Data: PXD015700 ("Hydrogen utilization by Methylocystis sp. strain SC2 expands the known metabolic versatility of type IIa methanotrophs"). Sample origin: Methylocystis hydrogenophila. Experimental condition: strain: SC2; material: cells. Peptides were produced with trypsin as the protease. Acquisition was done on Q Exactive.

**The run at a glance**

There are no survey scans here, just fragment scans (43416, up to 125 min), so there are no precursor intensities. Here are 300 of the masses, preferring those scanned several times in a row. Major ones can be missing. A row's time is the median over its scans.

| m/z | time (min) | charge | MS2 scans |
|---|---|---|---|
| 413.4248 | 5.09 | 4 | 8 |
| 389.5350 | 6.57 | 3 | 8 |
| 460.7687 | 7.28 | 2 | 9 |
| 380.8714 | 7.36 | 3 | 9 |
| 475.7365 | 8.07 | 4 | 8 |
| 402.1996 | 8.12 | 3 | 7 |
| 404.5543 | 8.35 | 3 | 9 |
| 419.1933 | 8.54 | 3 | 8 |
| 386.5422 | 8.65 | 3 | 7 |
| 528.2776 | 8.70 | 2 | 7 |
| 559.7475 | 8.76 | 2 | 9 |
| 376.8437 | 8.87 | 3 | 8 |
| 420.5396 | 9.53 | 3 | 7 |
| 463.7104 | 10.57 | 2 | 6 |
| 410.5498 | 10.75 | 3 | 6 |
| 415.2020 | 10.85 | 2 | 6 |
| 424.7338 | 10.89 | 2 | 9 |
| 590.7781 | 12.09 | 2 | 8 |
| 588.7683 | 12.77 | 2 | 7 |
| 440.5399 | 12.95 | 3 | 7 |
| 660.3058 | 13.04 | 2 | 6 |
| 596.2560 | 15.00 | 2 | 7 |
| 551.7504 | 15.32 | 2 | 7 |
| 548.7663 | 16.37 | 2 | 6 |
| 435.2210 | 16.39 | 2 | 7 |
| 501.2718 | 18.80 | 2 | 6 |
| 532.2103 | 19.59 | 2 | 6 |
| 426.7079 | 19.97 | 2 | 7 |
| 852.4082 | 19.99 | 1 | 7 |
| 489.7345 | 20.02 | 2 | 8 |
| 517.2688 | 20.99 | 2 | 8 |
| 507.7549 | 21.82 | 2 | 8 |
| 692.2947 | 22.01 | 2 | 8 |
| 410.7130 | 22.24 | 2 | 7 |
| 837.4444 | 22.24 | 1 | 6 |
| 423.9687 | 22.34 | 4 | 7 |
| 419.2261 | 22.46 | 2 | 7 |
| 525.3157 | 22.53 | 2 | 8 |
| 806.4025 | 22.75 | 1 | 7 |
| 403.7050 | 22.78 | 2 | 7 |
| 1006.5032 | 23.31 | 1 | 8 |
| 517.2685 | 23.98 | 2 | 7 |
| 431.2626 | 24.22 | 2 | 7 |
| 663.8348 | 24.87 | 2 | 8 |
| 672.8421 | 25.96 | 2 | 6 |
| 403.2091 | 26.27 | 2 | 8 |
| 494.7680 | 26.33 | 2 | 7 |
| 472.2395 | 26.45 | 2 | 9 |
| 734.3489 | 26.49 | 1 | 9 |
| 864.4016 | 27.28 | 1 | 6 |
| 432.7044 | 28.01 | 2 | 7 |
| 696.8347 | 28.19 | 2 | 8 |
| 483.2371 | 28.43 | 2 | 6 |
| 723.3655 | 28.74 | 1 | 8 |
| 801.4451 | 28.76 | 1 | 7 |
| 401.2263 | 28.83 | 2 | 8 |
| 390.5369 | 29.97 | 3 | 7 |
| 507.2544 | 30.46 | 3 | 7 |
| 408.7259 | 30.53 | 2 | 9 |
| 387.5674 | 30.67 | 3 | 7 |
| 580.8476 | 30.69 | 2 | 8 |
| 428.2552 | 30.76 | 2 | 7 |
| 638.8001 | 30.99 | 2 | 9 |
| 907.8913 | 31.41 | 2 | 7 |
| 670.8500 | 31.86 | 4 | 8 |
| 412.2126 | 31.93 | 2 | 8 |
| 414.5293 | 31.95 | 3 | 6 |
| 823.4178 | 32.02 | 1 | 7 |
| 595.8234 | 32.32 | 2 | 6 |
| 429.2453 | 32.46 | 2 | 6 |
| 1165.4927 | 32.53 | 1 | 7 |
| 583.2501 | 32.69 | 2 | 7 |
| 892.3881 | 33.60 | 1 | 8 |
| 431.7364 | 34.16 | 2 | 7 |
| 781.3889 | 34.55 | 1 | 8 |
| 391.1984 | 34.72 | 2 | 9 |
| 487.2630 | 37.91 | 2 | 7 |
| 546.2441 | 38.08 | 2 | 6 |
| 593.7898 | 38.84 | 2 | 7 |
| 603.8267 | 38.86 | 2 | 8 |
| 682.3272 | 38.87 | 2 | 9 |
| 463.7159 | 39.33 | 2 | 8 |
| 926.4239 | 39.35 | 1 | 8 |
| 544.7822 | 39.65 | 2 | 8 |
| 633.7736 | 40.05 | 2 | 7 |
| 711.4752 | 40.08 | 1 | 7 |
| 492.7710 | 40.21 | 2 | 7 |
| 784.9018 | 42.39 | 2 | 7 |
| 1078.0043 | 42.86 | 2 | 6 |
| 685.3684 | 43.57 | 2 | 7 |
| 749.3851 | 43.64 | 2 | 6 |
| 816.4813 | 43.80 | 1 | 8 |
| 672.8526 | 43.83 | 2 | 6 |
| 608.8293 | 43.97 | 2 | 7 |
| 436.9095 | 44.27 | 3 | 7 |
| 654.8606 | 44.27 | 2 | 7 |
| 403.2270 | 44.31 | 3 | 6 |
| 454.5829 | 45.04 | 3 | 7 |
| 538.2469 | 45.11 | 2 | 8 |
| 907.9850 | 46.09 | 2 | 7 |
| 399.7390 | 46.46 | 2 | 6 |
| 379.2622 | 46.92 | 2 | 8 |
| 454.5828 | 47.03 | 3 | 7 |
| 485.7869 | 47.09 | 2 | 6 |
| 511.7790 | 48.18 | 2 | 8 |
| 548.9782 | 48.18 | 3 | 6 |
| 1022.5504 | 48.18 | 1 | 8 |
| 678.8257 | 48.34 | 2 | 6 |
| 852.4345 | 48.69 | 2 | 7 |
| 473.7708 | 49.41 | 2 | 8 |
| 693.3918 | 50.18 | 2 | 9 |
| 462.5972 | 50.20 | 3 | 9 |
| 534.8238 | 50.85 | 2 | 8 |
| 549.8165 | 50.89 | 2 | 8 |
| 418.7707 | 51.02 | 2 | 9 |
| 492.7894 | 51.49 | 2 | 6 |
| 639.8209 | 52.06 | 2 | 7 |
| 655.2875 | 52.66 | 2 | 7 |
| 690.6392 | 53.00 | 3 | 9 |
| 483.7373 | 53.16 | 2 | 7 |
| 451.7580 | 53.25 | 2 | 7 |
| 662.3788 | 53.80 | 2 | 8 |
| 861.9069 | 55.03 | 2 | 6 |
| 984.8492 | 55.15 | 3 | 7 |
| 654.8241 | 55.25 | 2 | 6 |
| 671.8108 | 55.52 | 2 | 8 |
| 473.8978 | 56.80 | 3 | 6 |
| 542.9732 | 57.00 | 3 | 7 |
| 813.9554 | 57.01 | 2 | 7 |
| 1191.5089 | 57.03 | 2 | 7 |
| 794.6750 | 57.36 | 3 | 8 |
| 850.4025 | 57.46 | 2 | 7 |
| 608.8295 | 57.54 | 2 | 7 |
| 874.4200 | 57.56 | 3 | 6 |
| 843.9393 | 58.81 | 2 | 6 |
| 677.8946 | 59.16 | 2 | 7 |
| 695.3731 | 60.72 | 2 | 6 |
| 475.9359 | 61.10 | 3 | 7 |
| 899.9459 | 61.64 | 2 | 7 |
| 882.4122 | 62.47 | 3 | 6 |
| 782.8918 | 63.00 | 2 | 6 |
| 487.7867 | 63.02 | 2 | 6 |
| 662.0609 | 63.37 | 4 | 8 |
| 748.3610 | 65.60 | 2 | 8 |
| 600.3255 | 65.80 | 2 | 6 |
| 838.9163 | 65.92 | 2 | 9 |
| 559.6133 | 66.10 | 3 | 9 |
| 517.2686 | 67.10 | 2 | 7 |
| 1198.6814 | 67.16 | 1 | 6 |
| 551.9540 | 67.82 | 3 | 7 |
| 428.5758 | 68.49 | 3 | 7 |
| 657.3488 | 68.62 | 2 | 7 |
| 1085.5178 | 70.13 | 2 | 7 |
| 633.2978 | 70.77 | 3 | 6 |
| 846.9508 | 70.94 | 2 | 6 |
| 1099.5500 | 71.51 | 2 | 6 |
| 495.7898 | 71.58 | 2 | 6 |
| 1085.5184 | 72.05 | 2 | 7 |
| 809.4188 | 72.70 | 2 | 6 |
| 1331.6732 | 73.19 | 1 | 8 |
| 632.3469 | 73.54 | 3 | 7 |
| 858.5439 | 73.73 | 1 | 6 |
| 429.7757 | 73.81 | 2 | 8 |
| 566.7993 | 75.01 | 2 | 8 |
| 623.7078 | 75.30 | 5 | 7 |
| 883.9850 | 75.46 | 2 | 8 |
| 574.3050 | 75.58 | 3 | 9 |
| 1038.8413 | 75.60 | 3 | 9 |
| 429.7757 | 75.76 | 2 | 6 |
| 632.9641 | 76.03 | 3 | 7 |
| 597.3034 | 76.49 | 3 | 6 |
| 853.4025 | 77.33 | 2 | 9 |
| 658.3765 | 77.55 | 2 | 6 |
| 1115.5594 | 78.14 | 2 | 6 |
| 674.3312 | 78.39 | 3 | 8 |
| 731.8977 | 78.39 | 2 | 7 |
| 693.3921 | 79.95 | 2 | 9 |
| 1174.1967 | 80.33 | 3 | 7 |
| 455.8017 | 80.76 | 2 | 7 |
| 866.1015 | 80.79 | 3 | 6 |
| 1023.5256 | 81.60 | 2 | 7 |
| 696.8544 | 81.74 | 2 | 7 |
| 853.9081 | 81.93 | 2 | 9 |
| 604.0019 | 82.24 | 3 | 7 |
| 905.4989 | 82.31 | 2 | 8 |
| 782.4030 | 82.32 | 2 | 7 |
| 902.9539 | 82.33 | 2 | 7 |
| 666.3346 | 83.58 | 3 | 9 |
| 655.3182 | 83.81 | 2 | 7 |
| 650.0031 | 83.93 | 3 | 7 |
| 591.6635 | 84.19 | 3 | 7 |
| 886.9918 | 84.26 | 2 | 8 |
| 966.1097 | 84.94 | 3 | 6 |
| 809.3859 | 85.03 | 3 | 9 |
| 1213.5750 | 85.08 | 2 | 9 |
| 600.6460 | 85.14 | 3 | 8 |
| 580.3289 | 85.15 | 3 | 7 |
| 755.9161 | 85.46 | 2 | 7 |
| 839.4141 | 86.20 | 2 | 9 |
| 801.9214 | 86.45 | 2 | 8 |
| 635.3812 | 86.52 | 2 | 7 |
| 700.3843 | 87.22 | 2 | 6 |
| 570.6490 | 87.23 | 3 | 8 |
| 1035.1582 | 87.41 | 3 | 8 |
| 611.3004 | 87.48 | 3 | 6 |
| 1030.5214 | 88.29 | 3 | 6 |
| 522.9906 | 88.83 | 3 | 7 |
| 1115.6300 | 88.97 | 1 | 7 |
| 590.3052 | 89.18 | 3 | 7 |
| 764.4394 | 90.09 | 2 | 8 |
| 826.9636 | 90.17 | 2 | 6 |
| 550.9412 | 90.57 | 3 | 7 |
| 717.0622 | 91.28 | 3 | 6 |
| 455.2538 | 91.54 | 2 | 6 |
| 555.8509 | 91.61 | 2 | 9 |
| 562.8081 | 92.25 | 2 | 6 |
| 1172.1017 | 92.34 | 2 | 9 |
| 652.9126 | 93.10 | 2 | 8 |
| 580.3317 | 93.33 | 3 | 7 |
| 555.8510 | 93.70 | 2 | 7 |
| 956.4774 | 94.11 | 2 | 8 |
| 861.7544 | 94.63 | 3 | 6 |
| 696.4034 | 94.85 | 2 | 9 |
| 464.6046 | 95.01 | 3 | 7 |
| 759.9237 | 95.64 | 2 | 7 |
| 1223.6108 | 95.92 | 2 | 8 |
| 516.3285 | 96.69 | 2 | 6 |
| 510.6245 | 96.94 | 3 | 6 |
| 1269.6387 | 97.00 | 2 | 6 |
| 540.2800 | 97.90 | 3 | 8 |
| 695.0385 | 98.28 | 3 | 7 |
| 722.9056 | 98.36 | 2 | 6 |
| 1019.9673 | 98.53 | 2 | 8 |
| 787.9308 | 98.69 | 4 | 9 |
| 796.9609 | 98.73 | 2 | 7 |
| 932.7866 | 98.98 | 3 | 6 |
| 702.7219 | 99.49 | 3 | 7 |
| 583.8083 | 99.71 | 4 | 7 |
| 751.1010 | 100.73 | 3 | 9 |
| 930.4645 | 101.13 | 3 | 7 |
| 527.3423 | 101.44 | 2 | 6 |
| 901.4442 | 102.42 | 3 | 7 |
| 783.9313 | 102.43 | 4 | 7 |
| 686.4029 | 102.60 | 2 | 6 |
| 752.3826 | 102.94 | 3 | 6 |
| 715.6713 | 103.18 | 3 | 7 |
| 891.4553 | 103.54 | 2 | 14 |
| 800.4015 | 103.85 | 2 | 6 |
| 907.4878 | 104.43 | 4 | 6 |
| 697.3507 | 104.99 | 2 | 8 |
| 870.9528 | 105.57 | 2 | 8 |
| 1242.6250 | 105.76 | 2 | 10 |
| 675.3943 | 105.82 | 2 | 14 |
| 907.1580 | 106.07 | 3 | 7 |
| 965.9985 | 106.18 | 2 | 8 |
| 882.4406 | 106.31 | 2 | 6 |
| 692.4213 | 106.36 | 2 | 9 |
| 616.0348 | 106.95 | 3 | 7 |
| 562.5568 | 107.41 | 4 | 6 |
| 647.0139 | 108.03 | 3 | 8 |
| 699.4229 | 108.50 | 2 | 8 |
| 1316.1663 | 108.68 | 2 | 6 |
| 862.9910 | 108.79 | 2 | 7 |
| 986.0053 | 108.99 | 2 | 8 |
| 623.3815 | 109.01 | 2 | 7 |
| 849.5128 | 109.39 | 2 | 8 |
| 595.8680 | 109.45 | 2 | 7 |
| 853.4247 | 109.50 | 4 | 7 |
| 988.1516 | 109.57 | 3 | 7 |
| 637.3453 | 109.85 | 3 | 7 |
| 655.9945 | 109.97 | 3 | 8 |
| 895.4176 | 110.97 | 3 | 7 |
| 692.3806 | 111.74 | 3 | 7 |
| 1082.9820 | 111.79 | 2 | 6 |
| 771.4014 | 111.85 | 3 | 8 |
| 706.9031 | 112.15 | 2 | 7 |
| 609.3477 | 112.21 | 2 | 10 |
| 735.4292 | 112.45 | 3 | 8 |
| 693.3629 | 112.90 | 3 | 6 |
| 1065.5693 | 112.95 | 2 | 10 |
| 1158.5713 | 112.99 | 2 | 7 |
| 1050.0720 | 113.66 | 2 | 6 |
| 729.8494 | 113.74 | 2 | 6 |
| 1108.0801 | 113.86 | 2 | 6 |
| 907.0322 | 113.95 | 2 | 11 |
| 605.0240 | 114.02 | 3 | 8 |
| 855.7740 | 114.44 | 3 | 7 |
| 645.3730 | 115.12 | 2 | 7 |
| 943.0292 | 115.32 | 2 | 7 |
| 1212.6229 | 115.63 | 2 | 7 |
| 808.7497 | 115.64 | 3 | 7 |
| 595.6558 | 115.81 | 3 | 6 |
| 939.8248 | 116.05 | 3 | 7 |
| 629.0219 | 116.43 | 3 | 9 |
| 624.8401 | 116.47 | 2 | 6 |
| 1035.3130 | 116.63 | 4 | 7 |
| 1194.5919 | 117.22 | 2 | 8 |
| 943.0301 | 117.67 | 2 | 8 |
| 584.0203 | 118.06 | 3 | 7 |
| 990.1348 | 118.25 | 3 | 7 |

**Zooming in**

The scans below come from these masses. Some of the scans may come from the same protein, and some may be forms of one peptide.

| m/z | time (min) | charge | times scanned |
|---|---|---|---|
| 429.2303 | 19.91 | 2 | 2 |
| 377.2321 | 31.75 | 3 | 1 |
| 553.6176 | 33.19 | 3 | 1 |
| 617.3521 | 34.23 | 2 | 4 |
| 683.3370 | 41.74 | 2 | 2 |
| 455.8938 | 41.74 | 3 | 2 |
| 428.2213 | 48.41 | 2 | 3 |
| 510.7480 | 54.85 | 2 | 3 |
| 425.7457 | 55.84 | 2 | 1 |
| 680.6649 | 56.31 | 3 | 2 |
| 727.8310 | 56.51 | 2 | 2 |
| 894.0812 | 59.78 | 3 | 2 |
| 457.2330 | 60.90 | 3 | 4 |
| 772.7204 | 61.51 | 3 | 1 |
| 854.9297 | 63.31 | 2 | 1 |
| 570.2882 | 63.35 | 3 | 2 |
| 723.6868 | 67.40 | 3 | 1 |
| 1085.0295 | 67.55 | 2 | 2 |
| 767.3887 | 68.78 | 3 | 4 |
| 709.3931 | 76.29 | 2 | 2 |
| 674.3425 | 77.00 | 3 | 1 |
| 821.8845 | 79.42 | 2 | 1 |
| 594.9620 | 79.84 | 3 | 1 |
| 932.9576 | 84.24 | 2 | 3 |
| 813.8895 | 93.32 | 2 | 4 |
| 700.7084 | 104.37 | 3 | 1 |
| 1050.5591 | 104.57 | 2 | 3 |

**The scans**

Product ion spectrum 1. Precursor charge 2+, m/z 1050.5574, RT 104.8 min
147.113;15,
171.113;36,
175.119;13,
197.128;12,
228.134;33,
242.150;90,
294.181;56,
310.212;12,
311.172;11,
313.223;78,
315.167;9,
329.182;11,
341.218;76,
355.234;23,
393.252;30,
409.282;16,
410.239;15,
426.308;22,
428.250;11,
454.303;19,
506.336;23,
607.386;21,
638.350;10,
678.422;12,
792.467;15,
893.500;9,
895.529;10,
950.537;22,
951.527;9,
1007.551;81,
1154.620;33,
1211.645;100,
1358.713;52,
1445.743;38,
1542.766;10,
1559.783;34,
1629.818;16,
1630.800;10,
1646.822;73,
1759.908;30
Best match: LGAVLSNSFGFGGTNATLVFK (99%)
Source protein: 3-oxoacyl-[acyl-carrier-protein] synthase 1 (EHO51_13860, A0A3G8M7Y8, Methylocystis rosea)
Identified fragments:
1211.645 → y12
242.150 → b3
1007.551 → y10
313.223 → a4
341.218 → b4
1646.822 → y16
294.181 → y2
1358.713 → y13
1445.743 → y14
171.113 → b2
1559.783 → y15
1154.620 → y11
228.134 → GAV internal
1759.908 → y17
393.252 → y3
506.336 → y4
426.308 → a5
950.537 → y9
607.386 → y5
454.303 → b5
792.467 → y7
147.113 → y1
678.422 → y6
1542.766 → y15-NH3
638.350 → b7-NH3
315.167 → LSN internal

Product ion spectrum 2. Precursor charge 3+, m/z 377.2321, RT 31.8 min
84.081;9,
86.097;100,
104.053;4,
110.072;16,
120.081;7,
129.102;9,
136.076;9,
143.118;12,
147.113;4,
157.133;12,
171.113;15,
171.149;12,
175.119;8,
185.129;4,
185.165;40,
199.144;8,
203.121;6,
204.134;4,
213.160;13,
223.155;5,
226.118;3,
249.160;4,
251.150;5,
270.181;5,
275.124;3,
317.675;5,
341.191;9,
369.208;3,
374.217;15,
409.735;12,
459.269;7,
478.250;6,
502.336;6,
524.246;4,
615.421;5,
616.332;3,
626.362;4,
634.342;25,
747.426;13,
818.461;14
Best match: IVVAIGVHHGK (99%)
Source protein: Phosphopantetheine adenylyltransferase (coaD, A0A3G8M460, Methylocystis rosea)
Identified fragments:
86.097 → imm(L/I)
185.165 → a2
634.342 → y6
110.072 → imm(H)
171.113 → VA internal
374.217 → y7++
818.461 → y8
747.426 → y7
213.160 → b2
171.149 → VV-CO internal
409.735 → y8++
143.118 → VA-CO internal
157.133 → AI-CO internal
84.081 → imm(K-NH3)
129.102 → y1-H2O
341.191 → y3
199.144 → VV internal
459.269 → y9++
478.250 → y4
317.675 → y6++
270.181 → VVA internal
147.113 → y1
185.129 → AI internal
204.134 → y2
275.124 → HH internal

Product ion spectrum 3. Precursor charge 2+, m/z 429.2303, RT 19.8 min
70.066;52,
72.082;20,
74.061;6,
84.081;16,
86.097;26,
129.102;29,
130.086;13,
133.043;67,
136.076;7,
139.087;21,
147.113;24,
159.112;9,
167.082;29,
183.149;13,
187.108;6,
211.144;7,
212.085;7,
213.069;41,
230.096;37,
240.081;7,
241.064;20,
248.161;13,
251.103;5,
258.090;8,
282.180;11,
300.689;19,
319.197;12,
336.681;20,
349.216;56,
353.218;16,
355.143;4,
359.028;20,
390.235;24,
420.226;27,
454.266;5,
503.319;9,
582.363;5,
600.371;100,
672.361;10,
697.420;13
Best match: C[Carbamidomethyl]PPIAATK (99%)
Source protein: 3-oxoacyl-[acyl-carrier-protein] synthase 1 (EHO51_13860, A0A3G8M7Y8, Methylocystis rosea)
Identified fragments:
600.371 → y6
133.043 → a1
349.216 → y7++
70.066 → imm(P)
230.096 → a2
129.102 → y1-H2O
420.226 → precursor-H2O++
86.097 → imm(L/I)
147.113 → y1
390.235 → y4
300.689 → y6++
353.218 → PIAA internal
84.081 → imm(K-NH3)
697.420 → y7
130.086 → y1-NH3
183.149 → PI-CO internal
248.161 → y2
319.197 → y3
282.180 → PIA internal
503.319 → y5
258.090 → b2
240.081 → b2-H2O
211.144 → PI internal
74.061 → imm(T)
187.108 → y4-NH3++
454.266 → PIAAT internal
582.363 → y6-H2O
355.143 → b3

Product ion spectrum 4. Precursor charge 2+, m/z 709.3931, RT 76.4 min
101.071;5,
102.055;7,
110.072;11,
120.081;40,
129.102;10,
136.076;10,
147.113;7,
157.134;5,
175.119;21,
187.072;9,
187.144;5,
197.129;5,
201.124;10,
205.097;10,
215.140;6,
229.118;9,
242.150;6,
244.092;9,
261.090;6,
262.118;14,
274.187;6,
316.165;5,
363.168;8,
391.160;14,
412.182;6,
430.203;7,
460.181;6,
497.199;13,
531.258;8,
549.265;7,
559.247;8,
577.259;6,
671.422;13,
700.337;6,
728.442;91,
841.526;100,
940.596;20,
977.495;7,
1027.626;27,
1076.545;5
Best match: not identified

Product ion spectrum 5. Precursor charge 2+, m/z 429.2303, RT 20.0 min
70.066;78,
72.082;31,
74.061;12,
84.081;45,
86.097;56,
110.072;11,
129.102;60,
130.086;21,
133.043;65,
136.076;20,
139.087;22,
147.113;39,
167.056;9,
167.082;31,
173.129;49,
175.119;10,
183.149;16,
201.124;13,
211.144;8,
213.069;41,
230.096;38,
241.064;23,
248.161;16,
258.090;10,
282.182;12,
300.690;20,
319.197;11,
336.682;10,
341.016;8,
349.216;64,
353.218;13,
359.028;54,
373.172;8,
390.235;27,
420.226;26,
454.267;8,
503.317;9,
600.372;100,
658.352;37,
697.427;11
Same precursor as scan 3 and at about the same time. Recurring here: that scan's y2, y3, y4, y5, y6, y6++, y7 and y7++.
Best match: C[Carbamidomethyl]PPIAATK (99%)
Source protein: 3-oxoacyl-[acyl-carrier-protein] synthase 1 (EHO51_13860, A0A3G8M7Y8, Methylocystis rosea)
Identified fragments:
600.372 → y6
70.066 → imm(P)
133.043 → a1
349.216 → y7++
129.102 → y1-H2O
86.097 → imm(L/I)
84.081 → imm(K-NH3)
147.113 → y1
230.096 → a2
390.235 → y4
420.226 → precursor-H2O++
130.086 → y1-NH3
300.690 → y6++
183.149 → PI-CO internal
248.161 → y2
353.218 → PIAA internal
282.182 → PIA internal
74.061 → imm(T)
319.197 → y3
697.427 → y7
258.090 → b2
503.317 → y5
454.267 → PIAAT internal
211.144 → PI internal

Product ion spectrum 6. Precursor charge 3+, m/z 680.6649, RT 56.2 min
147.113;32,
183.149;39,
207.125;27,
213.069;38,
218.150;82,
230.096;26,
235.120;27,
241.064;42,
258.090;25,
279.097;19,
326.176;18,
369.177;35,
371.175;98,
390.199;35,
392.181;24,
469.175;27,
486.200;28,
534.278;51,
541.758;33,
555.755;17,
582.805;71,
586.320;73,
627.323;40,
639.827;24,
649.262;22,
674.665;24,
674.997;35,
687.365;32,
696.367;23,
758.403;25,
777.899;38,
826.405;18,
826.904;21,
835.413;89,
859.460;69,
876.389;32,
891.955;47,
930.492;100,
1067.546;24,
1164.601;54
Best match: C[Carbamidomethyl]PIDYINPHATATPVGDAK (99%)
Source protein: 3-oxoacyl-[acyl-carrier-protein] synthase 1 (EHO51_13860, A0A3G8M7Y8, Methylocystis rosea)
Identified fragments:
930.492 → y10
371.175 → b3
835.413 → y16++
218.150 → y2
586.320 → y6
582.805 → y12++
859.460 → y9
1164.601 → y12
534.278 → y11++
891.955 → y17++
627.323 → y18+++
777.899 → y15++
390.199 → y4
674.997 → precursor-NH3+++
369.177 → PVGD internal
876.389 → b7
687.365 → y7
147.113 → y1
486.200 → b4
207.125 → PH-CO internal
235.120 → PH internal
230.096 → a2
758.403 → y8
258.090 → b2
392.181 → IDY internal
1067.546 → y11
639.827 → y13++
674.665 → precursor-H2O+++
696.367 → y14++
649.262 → b5
826.904 → y16-NH3++
279.097 → DY internal
826.405 → y16-H2O++
555.755 → b9++

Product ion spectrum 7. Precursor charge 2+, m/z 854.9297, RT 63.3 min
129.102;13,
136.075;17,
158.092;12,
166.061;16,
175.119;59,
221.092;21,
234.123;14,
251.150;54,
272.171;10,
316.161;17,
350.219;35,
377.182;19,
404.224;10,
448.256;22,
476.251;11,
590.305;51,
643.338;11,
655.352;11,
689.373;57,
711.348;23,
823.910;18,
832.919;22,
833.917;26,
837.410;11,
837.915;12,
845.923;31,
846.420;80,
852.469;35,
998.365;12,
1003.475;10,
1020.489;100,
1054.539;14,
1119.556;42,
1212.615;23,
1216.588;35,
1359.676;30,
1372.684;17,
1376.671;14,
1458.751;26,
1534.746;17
Best match: YGVGVGRPGFEWAGTR (99%)
Source protein: L,D-transpeptidase (F7D13_10805, A0ABX6EKA7, Methylocystis rosea)
Identified fragments:
1020.489 → y9
846.420 → precursor-NH3++
175.119 → y1
689.373 → b7
590.305 → y5
1119.556 → b11
1216.588 → y11-NH3
845.923 → precursor-H2O++
448.256 → a5
221.092 → b2
377.182 → b4
1372.684 → y13-NH3
316.161 → y3-NH3
1534.746 → b15
136.075 → imm(Y)
1376.671 → b13
158.092 → y1-NH3
476.251 → b5
404.224 → y4

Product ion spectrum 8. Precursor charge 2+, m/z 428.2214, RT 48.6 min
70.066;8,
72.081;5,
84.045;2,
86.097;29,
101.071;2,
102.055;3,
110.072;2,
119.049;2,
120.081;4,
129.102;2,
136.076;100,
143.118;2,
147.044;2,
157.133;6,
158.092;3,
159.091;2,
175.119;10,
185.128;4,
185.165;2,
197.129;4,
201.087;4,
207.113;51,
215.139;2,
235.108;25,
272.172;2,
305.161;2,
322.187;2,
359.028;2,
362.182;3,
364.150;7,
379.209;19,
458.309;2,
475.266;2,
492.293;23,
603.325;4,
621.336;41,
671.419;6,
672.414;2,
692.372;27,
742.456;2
Best match: YAELGFR (99%)
Source protein: 3-oxoacyl-[acyl-carrier-protein] synthase 1 (EHO51_13860, A0A3G8M7Y8, Methylocystis rosea)
Identified fragments:
136.076 → imm(Y)
207.113 → a2
621.336 → y5
86.097 → imm(L/I)
692.372 → y6
235.108 → b2
492.293 → y4
379.209 → y3
175.119 → y1
364.150 → b3
603.325 → y5-H2O
120.081 → imm(F)
201.087 → AE internal
102.055 → imm(E)
362.182 → y3-NH3
158.092 → y1-NH3
322.187 → y2
84.045 → imm(E-H2O)
475.266 → y4-NH3
305.161 → y2-NH3

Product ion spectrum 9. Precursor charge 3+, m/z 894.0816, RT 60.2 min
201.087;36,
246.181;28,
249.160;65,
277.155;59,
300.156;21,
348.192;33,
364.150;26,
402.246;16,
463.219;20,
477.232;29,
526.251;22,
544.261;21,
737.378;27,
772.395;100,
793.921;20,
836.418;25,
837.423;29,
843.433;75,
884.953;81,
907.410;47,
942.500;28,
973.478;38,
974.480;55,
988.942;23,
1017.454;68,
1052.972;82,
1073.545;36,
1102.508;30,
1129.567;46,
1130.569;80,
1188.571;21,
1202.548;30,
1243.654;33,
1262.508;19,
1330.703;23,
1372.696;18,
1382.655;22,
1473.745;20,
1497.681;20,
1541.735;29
Best match: IYAEVAGYGATSDGHDMVAPSGEGAVR (98%)
Source protein: a variant or close relative of 3-oxoacyl-[acyl-carrier-protein] synthase 1 (EHO51_13860, A0A3G8M7Y8, Methylocystis rosea)
Identified fragments:
772.395 → y8
1052.972 → y22++
843.433 → y9
1017.454 → y21++
249.160 → a2
277.155 → b2
907.410 → y19++
1073.545 → y11
348.192 → b3
1102.508 → y23++
1202.548 → y25++
477.232 → b4
942.500 → y10
364.150 → YAE internal
988.942 → y20++
1382.655 → y14
1188.571 → y12
300.156 → AEV internal
463.219 → YAEV internal
1497.681 → y15
402.246 → y4
Looks chimeric with: EALTEIGVHGMTATEVK [z=2] - b2 201.087, y2 246.181, b5 544.261, y8 836.418, y9 973.478, y11 1129.567

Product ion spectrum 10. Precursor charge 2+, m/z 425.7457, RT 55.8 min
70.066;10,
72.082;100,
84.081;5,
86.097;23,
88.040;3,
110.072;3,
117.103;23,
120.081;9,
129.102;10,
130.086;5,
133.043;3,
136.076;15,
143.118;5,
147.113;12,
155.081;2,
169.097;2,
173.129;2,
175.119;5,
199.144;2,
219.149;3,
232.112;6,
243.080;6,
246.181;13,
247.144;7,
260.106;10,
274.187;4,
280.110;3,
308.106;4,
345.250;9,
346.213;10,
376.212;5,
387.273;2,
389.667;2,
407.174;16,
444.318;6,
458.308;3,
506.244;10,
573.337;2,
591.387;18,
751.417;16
Best match: VC[Carbamidomethyl]FVVVK (99%)
Source protein: DUF3775 domain-containing protein (F7D13_06050, A0ABX6EG81, Methylocystis rosea)
Identified fragments:
72.082 → imm(V)
591.387 → y5
407.174 → b3
751.417 → y6
246.181 → y2
147.113 → y1
129.102 → y1-H2O
346.213 → FVV internal
260.106 → b2
506.244 → b4
120.081 → imm(F)
345.250 → y3
247.144 → FV internal
232.112 → a2
444.318 → y4
376.212 → y6++
84.081 → imm(K-NH3)
130.086 → y1-NH3
308.106 → C[Carbamidomethyl]F internal
133.043 → imm(C(cam))
280.110 → C[Carbamidomethyl]F-CO internal
219.149 → FV-CO internal
199.144 → VV internal

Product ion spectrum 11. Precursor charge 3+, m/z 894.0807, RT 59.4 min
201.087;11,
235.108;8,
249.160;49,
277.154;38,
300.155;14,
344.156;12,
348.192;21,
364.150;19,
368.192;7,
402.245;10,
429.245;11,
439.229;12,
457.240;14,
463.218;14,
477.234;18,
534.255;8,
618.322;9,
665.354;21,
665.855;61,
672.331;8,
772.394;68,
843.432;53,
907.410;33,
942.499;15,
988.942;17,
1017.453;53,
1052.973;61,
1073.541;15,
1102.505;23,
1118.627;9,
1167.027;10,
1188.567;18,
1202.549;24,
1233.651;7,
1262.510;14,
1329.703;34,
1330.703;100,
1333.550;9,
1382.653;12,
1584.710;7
The same precursor as scan 9. Shared peaks include that scan's y12, y14, y19++, y20++, y21++, y22++, y23++ and y25++.
Best match: IYAEVAGYGATSDGHDMVAPSGEGAVR (99%)
Source protein: a variant or close relative of 3-oxoacyl-[acyl-carrier-protein] synthase 1 (EHO51_13860, A0A3G8M7Y8, Methylocystis rosea)
Identified fragments:
772.394 → y8
1052.973 → y22++
1017.453 → y21++
843.432 → y9
249.160 → a2
277.154 → b2
907.410 → y19++
1202.549 → y25++
1102.505 → y23++
348.192 → b3
364.150 → YAE internal
477.234 → b4
1188.567 → y12
988.942 → y20++
942.499 → y10
1073.541 → y11
300.155 → AEV internal
463.218 → YAEV internal
1382.653 → y14
201.087 → AE internal
1167.027 → y24++
402.245 → y4
235.108 → YA internal
1584.710 → y16

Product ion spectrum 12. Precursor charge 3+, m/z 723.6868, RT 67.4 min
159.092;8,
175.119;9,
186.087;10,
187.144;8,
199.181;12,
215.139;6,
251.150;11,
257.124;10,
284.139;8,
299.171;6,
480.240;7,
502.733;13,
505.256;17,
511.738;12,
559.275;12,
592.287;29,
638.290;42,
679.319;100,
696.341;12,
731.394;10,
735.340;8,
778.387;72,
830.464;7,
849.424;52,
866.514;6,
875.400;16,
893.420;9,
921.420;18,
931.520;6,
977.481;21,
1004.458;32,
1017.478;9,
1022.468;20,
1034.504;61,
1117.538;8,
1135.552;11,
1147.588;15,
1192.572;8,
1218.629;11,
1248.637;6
Best match: IHGSNEPWTIGQAVSSGC[Carbamidomethyl]IR (99%)
Source protein: L,D-transpeptidase (F7D13_10805, A0ABX6EKA7, Methylocystis rosea)
Identified fragments:
679.319 → y6
778.387 → y7
1034.504 → y10
849.424 → y8
638.290 → b6
1004.458 → b9-H2O
592.287 → y5
977.481 → y9
1022.468 → b9
921.420 → b8
505.256 → y4
1147.588 → y11
502.733 → b9-H2O++
511.738 → b9++
559.275 → b10-H2O++
696.341 → b13++
251.150 → b2
1135.552 → b10
257.124 → GQA internal
186.087 → GQ internal
1017.478 → y10-NH3
175.119 → y1
893.420 → a8
187.144 → TI-CO internal
1117.538 → b10-H2O
284.139 → PW internal
159.092 → imm(W)
735.340 → b7
1192.572 → b11
480.240 → y9-H2O++
1248.637 → y12
299.171 → IGQ internal
215.139 → TI internal

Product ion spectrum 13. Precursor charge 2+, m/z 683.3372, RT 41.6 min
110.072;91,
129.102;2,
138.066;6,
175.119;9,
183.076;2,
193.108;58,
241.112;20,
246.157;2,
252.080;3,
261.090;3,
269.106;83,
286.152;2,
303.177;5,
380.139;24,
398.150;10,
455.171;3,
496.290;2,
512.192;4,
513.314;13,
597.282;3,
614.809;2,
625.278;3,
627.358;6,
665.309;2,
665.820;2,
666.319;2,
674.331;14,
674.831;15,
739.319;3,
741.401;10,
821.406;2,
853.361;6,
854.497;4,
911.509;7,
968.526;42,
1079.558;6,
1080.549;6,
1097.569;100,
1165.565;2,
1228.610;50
Best match: HMEGGLNNPLGAR (99%)
Source protein: a variant or close relative of L,D-transpeptidase (F7D13_10805, A0ABX6EKA7, Methylocystis rosea)
Identified fragments:
1097.569 → y11
110.072 → imm(H)
269.106 → b2
1228.610 → y12
968.526 → y10
380.139 → b3-H2O
241.112 → a2
674.831 → precursor-NH3++
674.331 → precursor-H2O++
513.314 → y5
741.401 → y7
398.150 → b3
175.119 → y1
911.509 → y9
627.358 → y6
853.361 → b8
1079.558 → y11-H2O
1080.549 → y11-NH3
303.177 → y3
512.192 → b5
739.319 → b7
597.282 → a6
625.278 → b6
261.090 → ME internal
455.171 → b4
614.809 → y12++
496.290 → y5-NH3
286.152 → y3-NH3
246.157 → y2

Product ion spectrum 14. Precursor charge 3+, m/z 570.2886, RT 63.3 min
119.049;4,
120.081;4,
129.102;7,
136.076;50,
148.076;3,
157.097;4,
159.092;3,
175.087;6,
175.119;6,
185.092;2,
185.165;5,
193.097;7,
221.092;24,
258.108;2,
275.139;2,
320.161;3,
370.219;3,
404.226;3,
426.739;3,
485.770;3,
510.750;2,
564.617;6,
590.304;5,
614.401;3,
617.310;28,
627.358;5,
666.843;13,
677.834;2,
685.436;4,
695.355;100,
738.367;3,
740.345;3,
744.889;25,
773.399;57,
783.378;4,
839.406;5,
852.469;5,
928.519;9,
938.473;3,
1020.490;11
Same neutral mass as scan 7, at another charge and at about the same time. The peaks in common include that scan's b2, y1, y4, y5 and y9.
Best match: YGVGVGRPGFEWAGTR (99%)
Source protein: L,D-transpeptidase (F7D13_10805, A0ABX6EKA7, Methylocystis rosea)
Identified fragments:
695.355 → y13++
773.399 → y15++
136.076 → imm(Y)
617.310 → y11++
744.889 → y14++
221.092 → b2
666.843 → y12++
1020.490 → y9
193.097 → a2
129.102 → GV-CO internal
175.119 → y1
564.617 → precursor-NH3+++
590.304 → y5
120.081 → imm(F)
157.097 → GV internal
404.226 → y4
370.219 → GVGR internal
320.161 → b3
159.092 → imm(W)
510.750 → y9++

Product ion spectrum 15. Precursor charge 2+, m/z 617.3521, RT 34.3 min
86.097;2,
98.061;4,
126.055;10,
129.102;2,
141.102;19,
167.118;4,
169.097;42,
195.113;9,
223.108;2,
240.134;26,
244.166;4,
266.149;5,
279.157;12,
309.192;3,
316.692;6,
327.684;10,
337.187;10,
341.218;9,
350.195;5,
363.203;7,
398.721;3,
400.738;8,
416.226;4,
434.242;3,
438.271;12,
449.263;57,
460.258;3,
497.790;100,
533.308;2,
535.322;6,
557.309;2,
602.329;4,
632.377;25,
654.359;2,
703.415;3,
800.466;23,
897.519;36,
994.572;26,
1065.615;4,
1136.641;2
Best match: unassigned

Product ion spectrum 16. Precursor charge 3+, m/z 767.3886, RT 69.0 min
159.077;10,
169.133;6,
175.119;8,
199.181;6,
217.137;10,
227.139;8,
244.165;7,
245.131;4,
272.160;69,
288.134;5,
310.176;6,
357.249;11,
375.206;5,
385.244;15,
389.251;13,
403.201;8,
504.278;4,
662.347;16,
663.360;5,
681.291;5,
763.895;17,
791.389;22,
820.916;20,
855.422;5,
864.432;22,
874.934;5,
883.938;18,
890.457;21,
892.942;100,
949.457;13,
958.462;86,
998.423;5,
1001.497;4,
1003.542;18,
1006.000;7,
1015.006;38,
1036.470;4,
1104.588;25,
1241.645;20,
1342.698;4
Best match: TGIIMGSGGPSTHTLVESADITR (99%)
Source protein: 3-oxoacyl-[acyl-carrier-protein] synthase 1 (EHO51_13860, A0A3G8M7Y8, Methylocystis rosea)
Identified fragments:
892.942 → y18++
958.462 → b11
272.160 → b3
1015.006 → y20++
1104.588 → y10
791.389 → y7
864.432 → y17++
890.457 → y8
820.916 → y16++
1241.645 → y11
1003.542 → y9
883.938 → y18-H2O++
763.895 → y14++
662.347 → y6
385.244 → b4
949.457 → y19-H2O++
389.251 → y3
357.249 → a4
159.077 → b2
217.137 → IM-CO internal
175.119 → y1
244.165 → a3
1006.000 → y20-H2O++
855.422 → y17-H2O++
245.131 → IM internal
1342.698 → y12
504.278 → y4

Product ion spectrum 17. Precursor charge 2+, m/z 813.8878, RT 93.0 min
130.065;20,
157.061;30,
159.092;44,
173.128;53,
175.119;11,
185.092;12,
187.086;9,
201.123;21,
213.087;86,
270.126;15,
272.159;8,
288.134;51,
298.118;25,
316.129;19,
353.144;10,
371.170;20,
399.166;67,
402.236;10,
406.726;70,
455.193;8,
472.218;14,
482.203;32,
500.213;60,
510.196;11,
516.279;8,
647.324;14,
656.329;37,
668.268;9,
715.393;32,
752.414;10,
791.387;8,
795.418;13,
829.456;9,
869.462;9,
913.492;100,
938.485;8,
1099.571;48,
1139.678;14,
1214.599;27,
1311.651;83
Best match: EWPDWTPPAQMLR (99%)
Source protein: L,D-transpeptidase (F7D13_10805, A0ABX6EKA7, Methylocystis rosea)
Identified fragments:
913.492 → y8
213.087 → PD internal
1311.651 → y11
406.726 → y7++
399.166 → WPD internal
500.213 → PDWT internal
288.134 → a2
1099.571 → y9
159.092 → imm(W)
656.329 → y11++
715.393 → y6
1214.599 → y10
298.118 → b2-H2O
316.129 → b2
647.324 → y11-H2O++
795.418 → y7-NH3
185.092 → PD-CO internal
510.196 → b4-H2O
175.119 → y1

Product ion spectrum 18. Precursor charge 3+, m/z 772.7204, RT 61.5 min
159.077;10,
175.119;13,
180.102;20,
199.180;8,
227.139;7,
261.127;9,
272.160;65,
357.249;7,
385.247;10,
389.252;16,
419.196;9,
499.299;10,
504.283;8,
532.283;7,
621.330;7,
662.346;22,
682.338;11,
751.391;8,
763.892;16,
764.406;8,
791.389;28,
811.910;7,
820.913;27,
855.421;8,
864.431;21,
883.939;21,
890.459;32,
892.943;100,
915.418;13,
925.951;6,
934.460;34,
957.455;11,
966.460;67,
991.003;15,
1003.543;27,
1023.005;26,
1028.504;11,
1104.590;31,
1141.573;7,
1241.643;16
Compared with scan 16, this peptide measures about 16.00 Da heavier. The peaks in common include scan 16's y8, y9, y10, y11, y14++, y16++, y17++ and y18++. Shifted by that mass, divided by the ion's charge: scan 16's y20++ to 1023.005.
Best match: TGIIM[Oxidation]GSGGPSTHTLVESADITR (99%)
Source protein: 3-oxoacyl-[acyl-carrier-protein] synthase 1 (EHO51_13860, A0A3G8M7Y8, Methylocystis rosea)
Identified fragments:
892.943 → y18++
966.460 → y19++
272.160 → b3
934.460 → y19-CH4SO++
890.459 → y8
1104.590 → y10
791.389 → y7
820.913 → y16++
1003.543 → y9
1023.005 → y20++
662.346 → y6
883.939 → y18-H2O++
864.431 → y17++
1241.643 → y11
389.252 → y3
763.892 → y14++
991.003 → y20-CH4SO++
175.119 → y1
682.338 → y20+++
957.455 → y19-H2O++
159.077 → b2
385.247 → b4
261.127 → IM[Oxidation] internal
855.421 → y17-H2O++
751.391 → precursor-CH4SO+++
504.283 → y4
811.910 → y16-H2O++
621.330 → y11++
357.249 → a4
532.283 → b5

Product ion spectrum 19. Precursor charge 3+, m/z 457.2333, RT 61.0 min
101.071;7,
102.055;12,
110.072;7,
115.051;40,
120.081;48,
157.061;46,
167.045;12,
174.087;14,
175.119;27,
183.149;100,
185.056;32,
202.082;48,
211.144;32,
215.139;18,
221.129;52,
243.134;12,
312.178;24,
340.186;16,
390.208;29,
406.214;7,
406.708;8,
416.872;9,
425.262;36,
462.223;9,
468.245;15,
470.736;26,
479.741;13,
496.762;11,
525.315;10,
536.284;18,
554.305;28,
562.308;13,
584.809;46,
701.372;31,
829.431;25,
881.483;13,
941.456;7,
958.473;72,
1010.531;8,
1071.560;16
Best match: SNPIEQFELHR (99%)
Source protein: ATP synthase subunit a (atpB, A0A3G8M1F7, Methylocystis rosea)
Identified fragments:
183.149 → PI-CO internal
958.473 → y7
120.081 → imm(F)
202.082 → b2
584.809 → y9++
425.262 → y3
185.056 → b2-NH3
211.144 → PI internal
701.372 → y5
390.208 → y9+++
554.305 → y4
175.119 → y1
470.736 → y7-H2O++
829.431 → y6
312.178 → y2
536.284 → y8++
215.139 → IE-CO internal
340.186 → PIE internal
1071.560 → y8
468.245 → PIEQ internal
174.087 → a2
479.741 → y7++
243.134 → IE internal
102.055 → imm(E)
406.708 → y6-NH3++
941.456 → y7-NH3
406.214 → y6-H2O++
110.072 → imm(H)
101.071 → imm(Q)

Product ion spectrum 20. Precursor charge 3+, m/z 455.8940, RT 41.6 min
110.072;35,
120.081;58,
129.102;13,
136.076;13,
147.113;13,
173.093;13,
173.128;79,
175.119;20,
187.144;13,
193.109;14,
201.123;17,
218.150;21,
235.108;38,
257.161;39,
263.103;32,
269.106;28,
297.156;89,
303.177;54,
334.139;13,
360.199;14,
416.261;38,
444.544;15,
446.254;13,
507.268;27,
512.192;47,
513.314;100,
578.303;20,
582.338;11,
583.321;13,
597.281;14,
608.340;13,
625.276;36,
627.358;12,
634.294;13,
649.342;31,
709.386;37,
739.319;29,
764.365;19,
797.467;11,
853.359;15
Same neutral mass as scan 13, in a different charge state and at about the same time. Recurring here: that scan's b5, b6, b7, b8, y1, y3, y5 and y6.
Best match: HMEGGLNNPLGAR (99%)
Source protein: a variant or close relative of L,D-transpeptidase (F7D13_10805, A0ABX6EKA7, Methylocystis rosea)
Identified fragments:
513.314 → y5
303.177 → y3
512.192 → b5
257.161 → y5++
416.261 → y4
625.276 → b6
110.072 → imm(H)
739.319 → b7
269.106 → b2
175.119 → y1
853.359 → b8
597.281 → a6
627.358 → y6
Looks chimeric with: FDAAFGGAR [z=2] - b2 263.103, b3 334.139, y4 360.199, y5 507.268, y6 578.303, y7 649.342, y8 764.365

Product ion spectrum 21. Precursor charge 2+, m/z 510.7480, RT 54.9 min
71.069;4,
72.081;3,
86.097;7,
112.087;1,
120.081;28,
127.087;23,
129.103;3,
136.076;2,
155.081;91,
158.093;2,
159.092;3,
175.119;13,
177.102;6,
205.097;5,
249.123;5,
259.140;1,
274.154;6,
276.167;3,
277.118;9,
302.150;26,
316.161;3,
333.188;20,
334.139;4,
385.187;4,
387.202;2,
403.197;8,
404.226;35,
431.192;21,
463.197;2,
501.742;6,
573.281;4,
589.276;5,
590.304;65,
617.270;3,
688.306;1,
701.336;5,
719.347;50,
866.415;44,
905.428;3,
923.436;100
Compared with scan 14, the neutral mass is about 688.36 Da lighter. The peaks in common include that scan's y1, y4 and y5.
Best match: PGFEWAGTR (99%)
Source protein: L,D-transpeptidase (F7D13_10805, A0ABX6EKA7, Methylocystis rosea)
Identified fragments:
923.436 → y8
155.081 → b2
590.304 → y5
719.347 → y6
866.415 → y7
404.226 → y4
120.081 → imm(F)
302.150 → b3
127.087 → a2
431.192 → b4
333.188 → y3
175.119 → y1
277.118 → FE internal
403.197 → a4
274.154 → a3
501.742 → precursor-H2O++
177.102 → GF-CO internal
249.123 → FE-CO internal
205.097 → GF internal
589.276 → a5
701.336 → y6-H2O
573.281 → y5-NH3
334.139 → GFE internal
617.270 → b5
159.092 → imm(W)
905.428 → y8-H2O
316.161 → y3-NH3
276.167 → y2
387.202 → y4-NH3
158.093 → y1-NH3
463.197 → FEW internal
112.087 → imm(R-NH3)
688.306 → b6
259.140 → y2-NH3

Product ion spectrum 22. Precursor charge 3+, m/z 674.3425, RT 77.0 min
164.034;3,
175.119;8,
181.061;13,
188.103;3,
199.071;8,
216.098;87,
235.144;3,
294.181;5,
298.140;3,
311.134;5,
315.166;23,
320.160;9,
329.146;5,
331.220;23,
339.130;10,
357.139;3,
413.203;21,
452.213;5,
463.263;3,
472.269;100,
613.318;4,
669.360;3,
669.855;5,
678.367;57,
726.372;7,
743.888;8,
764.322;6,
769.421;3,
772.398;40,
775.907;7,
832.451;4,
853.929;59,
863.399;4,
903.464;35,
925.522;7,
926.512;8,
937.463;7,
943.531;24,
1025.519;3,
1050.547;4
Best match: SQVYGMPSLDPSTIVDRR (90%)
Source protein: 3-oxoacyl-[acyl-carrier-protein] synthase 1 (EHO51_13860, A0A3G8M7Y8, Methylocystis rosea)
Identified fragments:
472.269 → y8++
216.098 → b2
853.929 → y15++
678.367 → y12++
772.398 → y14++
903.464 → y16++
943.531 → y8
331.220 → y2
315.166 → b3
413.203 → PSLD internal
320.160 → VYG internal
199.071 → b2-NH3
926.512 → y8-NH3
175.119 → y1
743.888 → y13++
925.522 → y8-H2O
669.855 → y12-NH3++
613.318 → PSTIVD internal
298.140 → b3-NH3
188.103 → a2
669.360 → y12-H2O++
463.263 → y8-H2O++

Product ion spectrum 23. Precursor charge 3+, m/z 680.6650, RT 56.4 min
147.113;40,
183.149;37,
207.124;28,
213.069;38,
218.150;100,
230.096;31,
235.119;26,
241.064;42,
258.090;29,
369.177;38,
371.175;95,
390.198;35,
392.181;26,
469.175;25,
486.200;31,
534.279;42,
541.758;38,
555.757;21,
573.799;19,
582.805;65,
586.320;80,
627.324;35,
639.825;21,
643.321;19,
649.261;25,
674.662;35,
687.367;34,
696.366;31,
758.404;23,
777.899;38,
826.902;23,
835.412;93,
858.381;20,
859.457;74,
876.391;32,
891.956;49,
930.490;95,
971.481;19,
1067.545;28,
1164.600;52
The same precursor as scan 6 and at about the same time. Shared peaks include that scan's y12, y12++, y13++, y14++, y15++, y16++, y17++ and y18+++.
Best match: C[Carbamidomethyl]PIDYINPHATATPVGDAK (99%)
Source protein: 3-oxoacyl-[acyl-carrier-protein] synthase 1 (EHO51_13860, A0A3G8M7Y8, Methylocystis rosea)
Identified fragments:
218.150 → y2
930.490 → y10
371.175 → b3
835.412 → y16++
586.320 → y6
859.457 → y9
582.805 → y12++
1164.600 → y12
891.956 → y17++
534.279 → y11++
147.113 → y1
369.177 → PVGD internal
777.899 → y15++
674.662 → precursor-H2O+++
390.198 → y4
627.324 → y18+++
687.367 → y7
876.391 → b7
696.366 → y14++
230.096 → a2
486.200 → b4
258.090 → b2
1067.545 → y11
207.124 → PH-CO internal
235.119 → PH internal
392.181 → IDY internal
649.261 → b5
758.404 → y8
826.902 → y16-NH3++
555.757 → b9++
639.825 → y13++
858.381 → b7-H2O
573.799 → y12-H2O++

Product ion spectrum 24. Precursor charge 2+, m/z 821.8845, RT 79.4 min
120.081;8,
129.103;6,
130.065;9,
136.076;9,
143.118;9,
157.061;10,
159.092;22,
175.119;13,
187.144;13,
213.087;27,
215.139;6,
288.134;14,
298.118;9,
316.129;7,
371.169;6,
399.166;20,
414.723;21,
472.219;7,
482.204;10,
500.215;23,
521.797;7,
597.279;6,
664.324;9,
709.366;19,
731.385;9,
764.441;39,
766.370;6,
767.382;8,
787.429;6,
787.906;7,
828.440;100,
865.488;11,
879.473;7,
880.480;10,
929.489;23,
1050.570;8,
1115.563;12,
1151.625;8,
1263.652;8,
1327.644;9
Against scan 17, the neutral mass is about 15.99 Da heavier. Shared peaks include scan 17's b2 and y1. Shifted by that mass, divided by the ion's charge: scan 17's y6 to 731.385, y7++ to 414.723, y8 to 929.489, y9 to 1115.563, y11 to 1327.644.
Best match: EWPDWTPPAQM[Oxidation]LR (99%)
Source protein: L,D-transpeptidase (F7D13_10805, A0ABX6EKA7, Methylocystis rosea)
Identified fragments:
828.440 → y7
764.441 → y7-CH4SO
213.087 → PD internal
929.489 → y8
500.215 → PDWT internal
159.092 → imm(W)
414.723 → y7++
399.166 → WPD internal
288.134 → a2
175.119 → y1
1115.563 → y9
865.488 → y8-CH4SO
664.324 → y11++
1327.644 → y11
298.118 → b2-H2O
731.385 → y6
1263.652 → y11-CH4SO
316.129 → b2

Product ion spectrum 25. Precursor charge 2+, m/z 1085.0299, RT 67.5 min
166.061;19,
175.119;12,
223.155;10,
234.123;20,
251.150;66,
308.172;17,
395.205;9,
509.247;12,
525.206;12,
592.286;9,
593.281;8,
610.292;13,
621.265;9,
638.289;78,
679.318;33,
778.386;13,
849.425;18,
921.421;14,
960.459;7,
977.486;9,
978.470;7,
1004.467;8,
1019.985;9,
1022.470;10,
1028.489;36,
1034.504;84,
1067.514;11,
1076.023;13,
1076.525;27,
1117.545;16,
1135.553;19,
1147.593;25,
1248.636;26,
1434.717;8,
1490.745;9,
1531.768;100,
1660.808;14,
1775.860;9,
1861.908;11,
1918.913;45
The same neutral mass as scan 12, at another charge and at about the same time. Shared peaks include scan 12's y5, y6, y7, y8, y9, y10, y11 and y12.
Best match: IHGSNEPWTIGQAVSSGC[Carbamidomethyl]IR (99%)
Source protein: L,D-transpeptidase (F7D13_10805, A0ABX6EKA7, Methylocystis rosea)
Identified fragments:
1531.768 → y14
1034.504 → y10
638.289 → b6
251.150 → b2
1918.913 → y18
1028.489 → y19++
679.318 → y6
1076.525 → precursor-NH3++
1248.636 → y12
1147.593 → y11
1135.553 → b10
849.425 → y8
308.172 → b3
1117.545 → b10-H2O
1660.808 → y15
921.421 → b8
1076.023 → precursor-H2O++
778.386 → y7
610.292 → a6
175.119 → y1
509.247 → b5
223.155 → a2
1022.470 → b9
977.486 → y9
395.205 → b4
1490.745 → b14
621.265 → b6-NH3
592.286 → y5
1004.467 → b9-H2O
1434.717 → y13
960.459 → y9-NH3

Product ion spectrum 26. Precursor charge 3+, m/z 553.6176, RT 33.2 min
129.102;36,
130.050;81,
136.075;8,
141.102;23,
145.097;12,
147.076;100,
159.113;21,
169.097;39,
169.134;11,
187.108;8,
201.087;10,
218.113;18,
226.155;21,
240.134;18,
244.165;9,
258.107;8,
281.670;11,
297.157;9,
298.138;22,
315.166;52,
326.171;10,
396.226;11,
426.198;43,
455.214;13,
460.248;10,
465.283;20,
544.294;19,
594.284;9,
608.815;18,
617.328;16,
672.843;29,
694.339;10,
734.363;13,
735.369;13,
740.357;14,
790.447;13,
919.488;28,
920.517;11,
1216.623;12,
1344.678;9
Best match: no confident match

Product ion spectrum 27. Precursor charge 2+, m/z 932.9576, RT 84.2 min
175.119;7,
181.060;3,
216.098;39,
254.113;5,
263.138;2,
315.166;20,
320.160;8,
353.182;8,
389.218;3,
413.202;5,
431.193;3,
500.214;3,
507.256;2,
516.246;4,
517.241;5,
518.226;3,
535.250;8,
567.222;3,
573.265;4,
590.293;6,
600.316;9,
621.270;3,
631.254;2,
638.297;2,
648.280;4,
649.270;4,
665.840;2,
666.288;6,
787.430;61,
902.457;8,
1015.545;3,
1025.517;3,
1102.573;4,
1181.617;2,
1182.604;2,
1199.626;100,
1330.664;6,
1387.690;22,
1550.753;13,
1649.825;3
Relative to scan 22, this peptide measures about 156.11 Da lighter. The peaks in common include that scan's b2, b3 and y1. Shifted by that mass, divided by the ion's charge: that scan's y8 to 787.430 (y7 here), y12++ to 600.316 (y11++ here), y13++ to 665.840 (y12++ here).
Best match: SQVYGMPSLDPSTIVDR (99%)
Source protein: 3-oxoacyl-[acyl-carrier-protein] synthase 1 (EHO51_13860, A0A3G8M7Y8, Methylocystis rosea)
Identified fragments:
1199.626 → y11
787.430 → y7
216.098 → b2
1387.690 → y13
315.166 → b3
1550.753 → y14
600.316 → y11++
902.457 → y8
535.250 → b5
320.160 → VYG internal
175.119 → y1
666.288 → b6
1330.664 → y12
517.241 → b5-H2O
413.202 → PSLD internal
1102.573 → y10
648.280 → b6-H2O
649.270 → b6-NH3
1015.545 → y9
1649.825 → y15
389.218 → y3
518.226 → b5-NH3
1181.617 → y11-H2O
507.256 → a5
638.297 → a6
1182.604 → y11-NH3
263.138 → VY internal
665.840 → y12++

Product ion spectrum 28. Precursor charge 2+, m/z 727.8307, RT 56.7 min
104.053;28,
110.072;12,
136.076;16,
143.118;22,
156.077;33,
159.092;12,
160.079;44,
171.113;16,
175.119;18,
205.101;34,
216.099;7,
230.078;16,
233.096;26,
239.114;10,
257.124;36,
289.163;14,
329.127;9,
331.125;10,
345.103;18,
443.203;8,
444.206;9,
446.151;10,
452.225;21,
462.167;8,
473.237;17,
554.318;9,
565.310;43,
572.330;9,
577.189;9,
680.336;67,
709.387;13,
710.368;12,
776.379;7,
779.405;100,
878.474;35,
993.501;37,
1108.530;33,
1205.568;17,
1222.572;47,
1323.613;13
Best match: MTNDDVVDLYNR (99%)
Source protein: L,D-transpeptidase (F7D13_10805, A0ABX6EKA7, Methylocystis rosea)
Identified fragments:
779.405 → y6
680.336 → y5
1222.572 → y10
565.310 → y4
993.501 → y8
878.474 → y7
205.101 → a2
1108.530 → y9
104.053 → imm(M)
233.096 → b2
452.225 → y3
175.119 → y1
345.103 → NDD internal
230.078 → ND internal
136.076 → imm(Y)
289.163 → y2
1323.613 → y11
446.151 → TNDD internal
331.125 → TND internal
329.127 → b3-H2O
577.189 → b5
462.167 → b4
216.099 → TN internal

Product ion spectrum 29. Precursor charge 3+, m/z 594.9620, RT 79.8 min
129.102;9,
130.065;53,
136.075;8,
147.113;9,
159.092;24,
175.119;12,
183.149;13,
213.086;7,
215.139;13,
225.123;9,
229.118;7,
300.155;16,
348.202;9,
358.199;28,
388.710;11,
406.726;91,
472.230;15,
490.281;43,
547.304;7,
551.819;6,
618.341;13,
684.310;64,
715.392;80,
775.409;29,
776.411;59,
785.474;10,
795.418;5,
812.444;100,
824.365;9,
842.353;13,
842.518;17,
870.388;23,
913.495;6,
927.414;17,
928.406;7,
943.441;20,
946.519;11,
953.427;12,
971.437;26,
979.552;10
Compared with scan 17, the neutral mass is about 156.10 Da heavier. The peaks in common include that scan's y1, y6, y7++ and y8. Moved by the same mass: that scan's b2 to 472.230 (b3 here).
Best match: REWPDWTPPAQMLR (99%)
Source protein: L,D-transpeptidase (F7D13_10805, A0ABX6EKA7, Methylocystis rosea)
Identified fragments:
812.444 → y7
406.726 → y7++
715.392 → y6
684.310 → b5
358.199 → y6++
971.437 → b7
159.092 → imm(W)
870.388 → b6
943.441 → a7
472.230 → b3
618.341 → y5
953.427 → b7-H2O
175.119 → y1
213.086 → PD internal
547.304 → y4
913.495 → y8
795.418 → y7-NH3

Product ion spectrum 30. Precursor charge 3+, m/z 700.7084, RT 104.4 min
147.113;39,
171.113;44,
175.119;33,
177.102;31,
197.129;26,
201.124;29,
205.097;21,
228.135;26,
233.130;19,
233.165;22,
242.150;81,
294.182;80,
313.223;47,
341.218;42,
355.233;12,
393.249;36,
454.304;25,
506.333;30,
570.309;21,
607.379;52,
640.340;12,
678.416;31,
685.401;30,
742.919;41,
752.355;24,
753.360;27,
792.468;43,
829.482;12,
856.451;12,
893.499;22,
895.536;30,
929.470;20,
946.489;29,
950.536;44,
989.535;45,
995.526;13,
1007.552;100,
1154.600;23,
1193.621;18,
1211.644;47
Same neutral mass as scan 1, in a different charge state and at about the same time. Shared peaks include that scan's y4, y5, y6, y7, y9, y10, y11 and y12.
Best match: LGAVLSNSFGFGGTNATLVFK (99%)
Source protein: 3-oxoacyl-[acyl-carrier-protein] synthase 1 (EHO51_13860, A0A3G8M7Y8, Methylocystis rosea)
Identified fragments:
1007.552 → y10
242.150 → b3
294.182 → y2
607.379 → y5
313.223 → a4
1211.644 → y12
989.535 → y10-H2O
171.113 → b2
950.536 → y9
792.468 → y7
341.218 → b4
147.113 → y1
393.249 → y3
678.416 → y6
177.102 → FG-CO internal
506.333 → y4
201.124 → LS internal
946.489 → b10
228.135 → GAV internal
197.129 → y3++
454.304 → b5
1154.600 → y11
893.499 → y8
205.097 → FG internal
929.470 → b10-NH3
1193.621 → y12-H2O

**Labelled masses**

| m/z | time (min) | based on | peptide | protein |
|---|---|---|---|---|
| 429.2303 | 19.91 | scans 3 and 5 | C[Carbamidomethyl]PPIAATK | 3-oxoacyl-[acyl-carrier-protein] synthase 1 (A0A3G8M7Y8) |
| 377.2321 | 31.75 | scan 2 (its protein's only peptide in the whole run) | IVVAIGVHHGK | coaD (rests on one peptide) |
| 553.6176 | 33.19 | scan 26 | not assigned | - |
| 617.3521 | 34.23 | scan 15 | not assigned | - |
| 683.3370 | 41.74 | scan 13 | HMEGGLNNPLGAR | a variant or close relative of L,D-transpeptidase (A0ABX6EKA7) |
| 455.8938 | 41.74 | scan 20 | HMEGGLNNPLGAR | a variant or close relative of L,D-transpeptidase (A0ABX6EKA7) |
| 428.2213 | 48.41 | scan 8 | YAELGFR | 3-oxoacyl-[acyl-carrier-protein] synthase 1 (A0A3G8M7Y8) |
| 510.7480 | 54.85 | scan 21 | PGFEWAGTR | L,D-transpeptidase (A0ABX6EKA7) |
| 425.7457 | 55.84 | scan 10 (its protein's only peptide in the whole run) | VC[Carbamidomethyl]FVVVK | DUF3775 domain-containing protein (A0ABX6EG81) (rests on one peptide) |
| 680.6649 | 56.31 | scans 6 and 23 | C[Carbamidomethyl]PIDYINPHATATPVGDAK | 3-oxoacyl-[acyl-carrier-protein] synthase 1 (A0A3G8M7Y8) |
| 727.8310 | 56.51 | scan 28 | MTNDDVVDLYNR | L,D-transpeptidase (A0ABX6EKA7) |
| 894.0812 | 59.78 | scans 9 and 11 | IYAEVAGYGATSDGHDMVAPSGEGAVR | a variant or close relative of 3-oxoacyl-[acyl-carrier-protein] synthase 1 (A0A3G8M7Y8) |
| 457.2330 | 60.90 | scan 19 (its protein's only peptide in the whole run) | SNPIEQFELHR | atpB (rests on one peptide) |
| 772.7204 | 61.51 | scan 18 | TGIIM[Oxidation]GSGGPSTHTLVESADITR | 3-oxoacyl-[acyl-carrier-protein] synthase 1 (A0A3G8M7Y8) |
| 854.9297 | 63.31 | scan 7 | YGVGVGRPGFEWAGTR | L,D-transpeptidase (A0ABX6EKA7) |
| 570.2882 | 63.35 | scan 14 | YGVGVGRPGFEWAGTR | L,D-transpeptidase (A0ABX6EKA7) |
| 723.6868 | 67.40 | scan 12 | IHGSNEPWTIGQAVSSGC[Carbamidomethyl]IR | L,D-transpeptidase (A0ABX6EKA7) |
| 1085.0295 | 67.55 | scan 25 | IHGSNEPWTIGQAVSSGC[Carbamidomethyl]IR | L,D-transpeptidase (A0ABX6EKA7) |
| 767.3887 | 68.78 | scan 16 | TGIIMGSGGPSTHTLVESADITR | 3-oxoacyl-[acyl-carrier-protein] synthase 1 (A0A3G8M7Y8) |
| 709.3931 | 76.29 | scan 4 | not assigned | - |
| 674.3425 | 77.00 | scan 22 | SQVYGMPSLDPSTIVDRR | 3-oxoacyl-[acyl-carrier-protein] synthase 1 (A0A3G8M7Y8) |
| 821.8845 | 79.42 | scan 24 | EWPDWTPPAQM[Oxidation]LR | L,D-transpeptidase (A0ABX6EKA7) |
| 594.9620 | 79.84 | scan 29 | REWPDWTPPAQMLR | L,D-transpeptidase (A0ABX6EKA7) |
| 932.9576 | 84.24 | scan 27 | SQVYGMPSLDPSTIVDR | 3-oxoacyl-[acyl-carrier-protein] synthase 1 (A0A3G8M7Y8) |
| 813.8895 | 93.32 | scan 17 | EWPDWTPPAQMLR | L,D-transpeptidase (A0ABX6EKA7) |
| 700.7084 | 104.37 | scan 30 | LGAVLSNSFGFGGTNATLVFK | 3-oxoacyl-[acyl-carrier-protein] synthase 1 (A0A3G8M7Y8) |
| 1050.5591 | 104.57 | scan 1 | LGAVLSNSFGFGGTNATLVFK | 3-oxoacyl-[acyl-carrier-protein] synthase 1 (A0A3G8M7Y8) |

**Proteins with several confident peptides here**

- Scans 1, 3, 5, 6, 8, 9, 11, 16, 18, 22, 23, 27 and 30: 8 peptides of 3-oxoacyl-[acyl-carrier-protein] synthase 1 (EHO51_13860, A0A3G8M7Y8, Methylocystis rosea) or of its close relatives.
- Scans 7, 12, 13, 14, 17, 20, 21, 24, 25, 28 and 29: 7 peptides of L,D-transpeptidase (F7D13_10805, A0ABX6EKA7, Methylocystis rosea) or of its close relatives.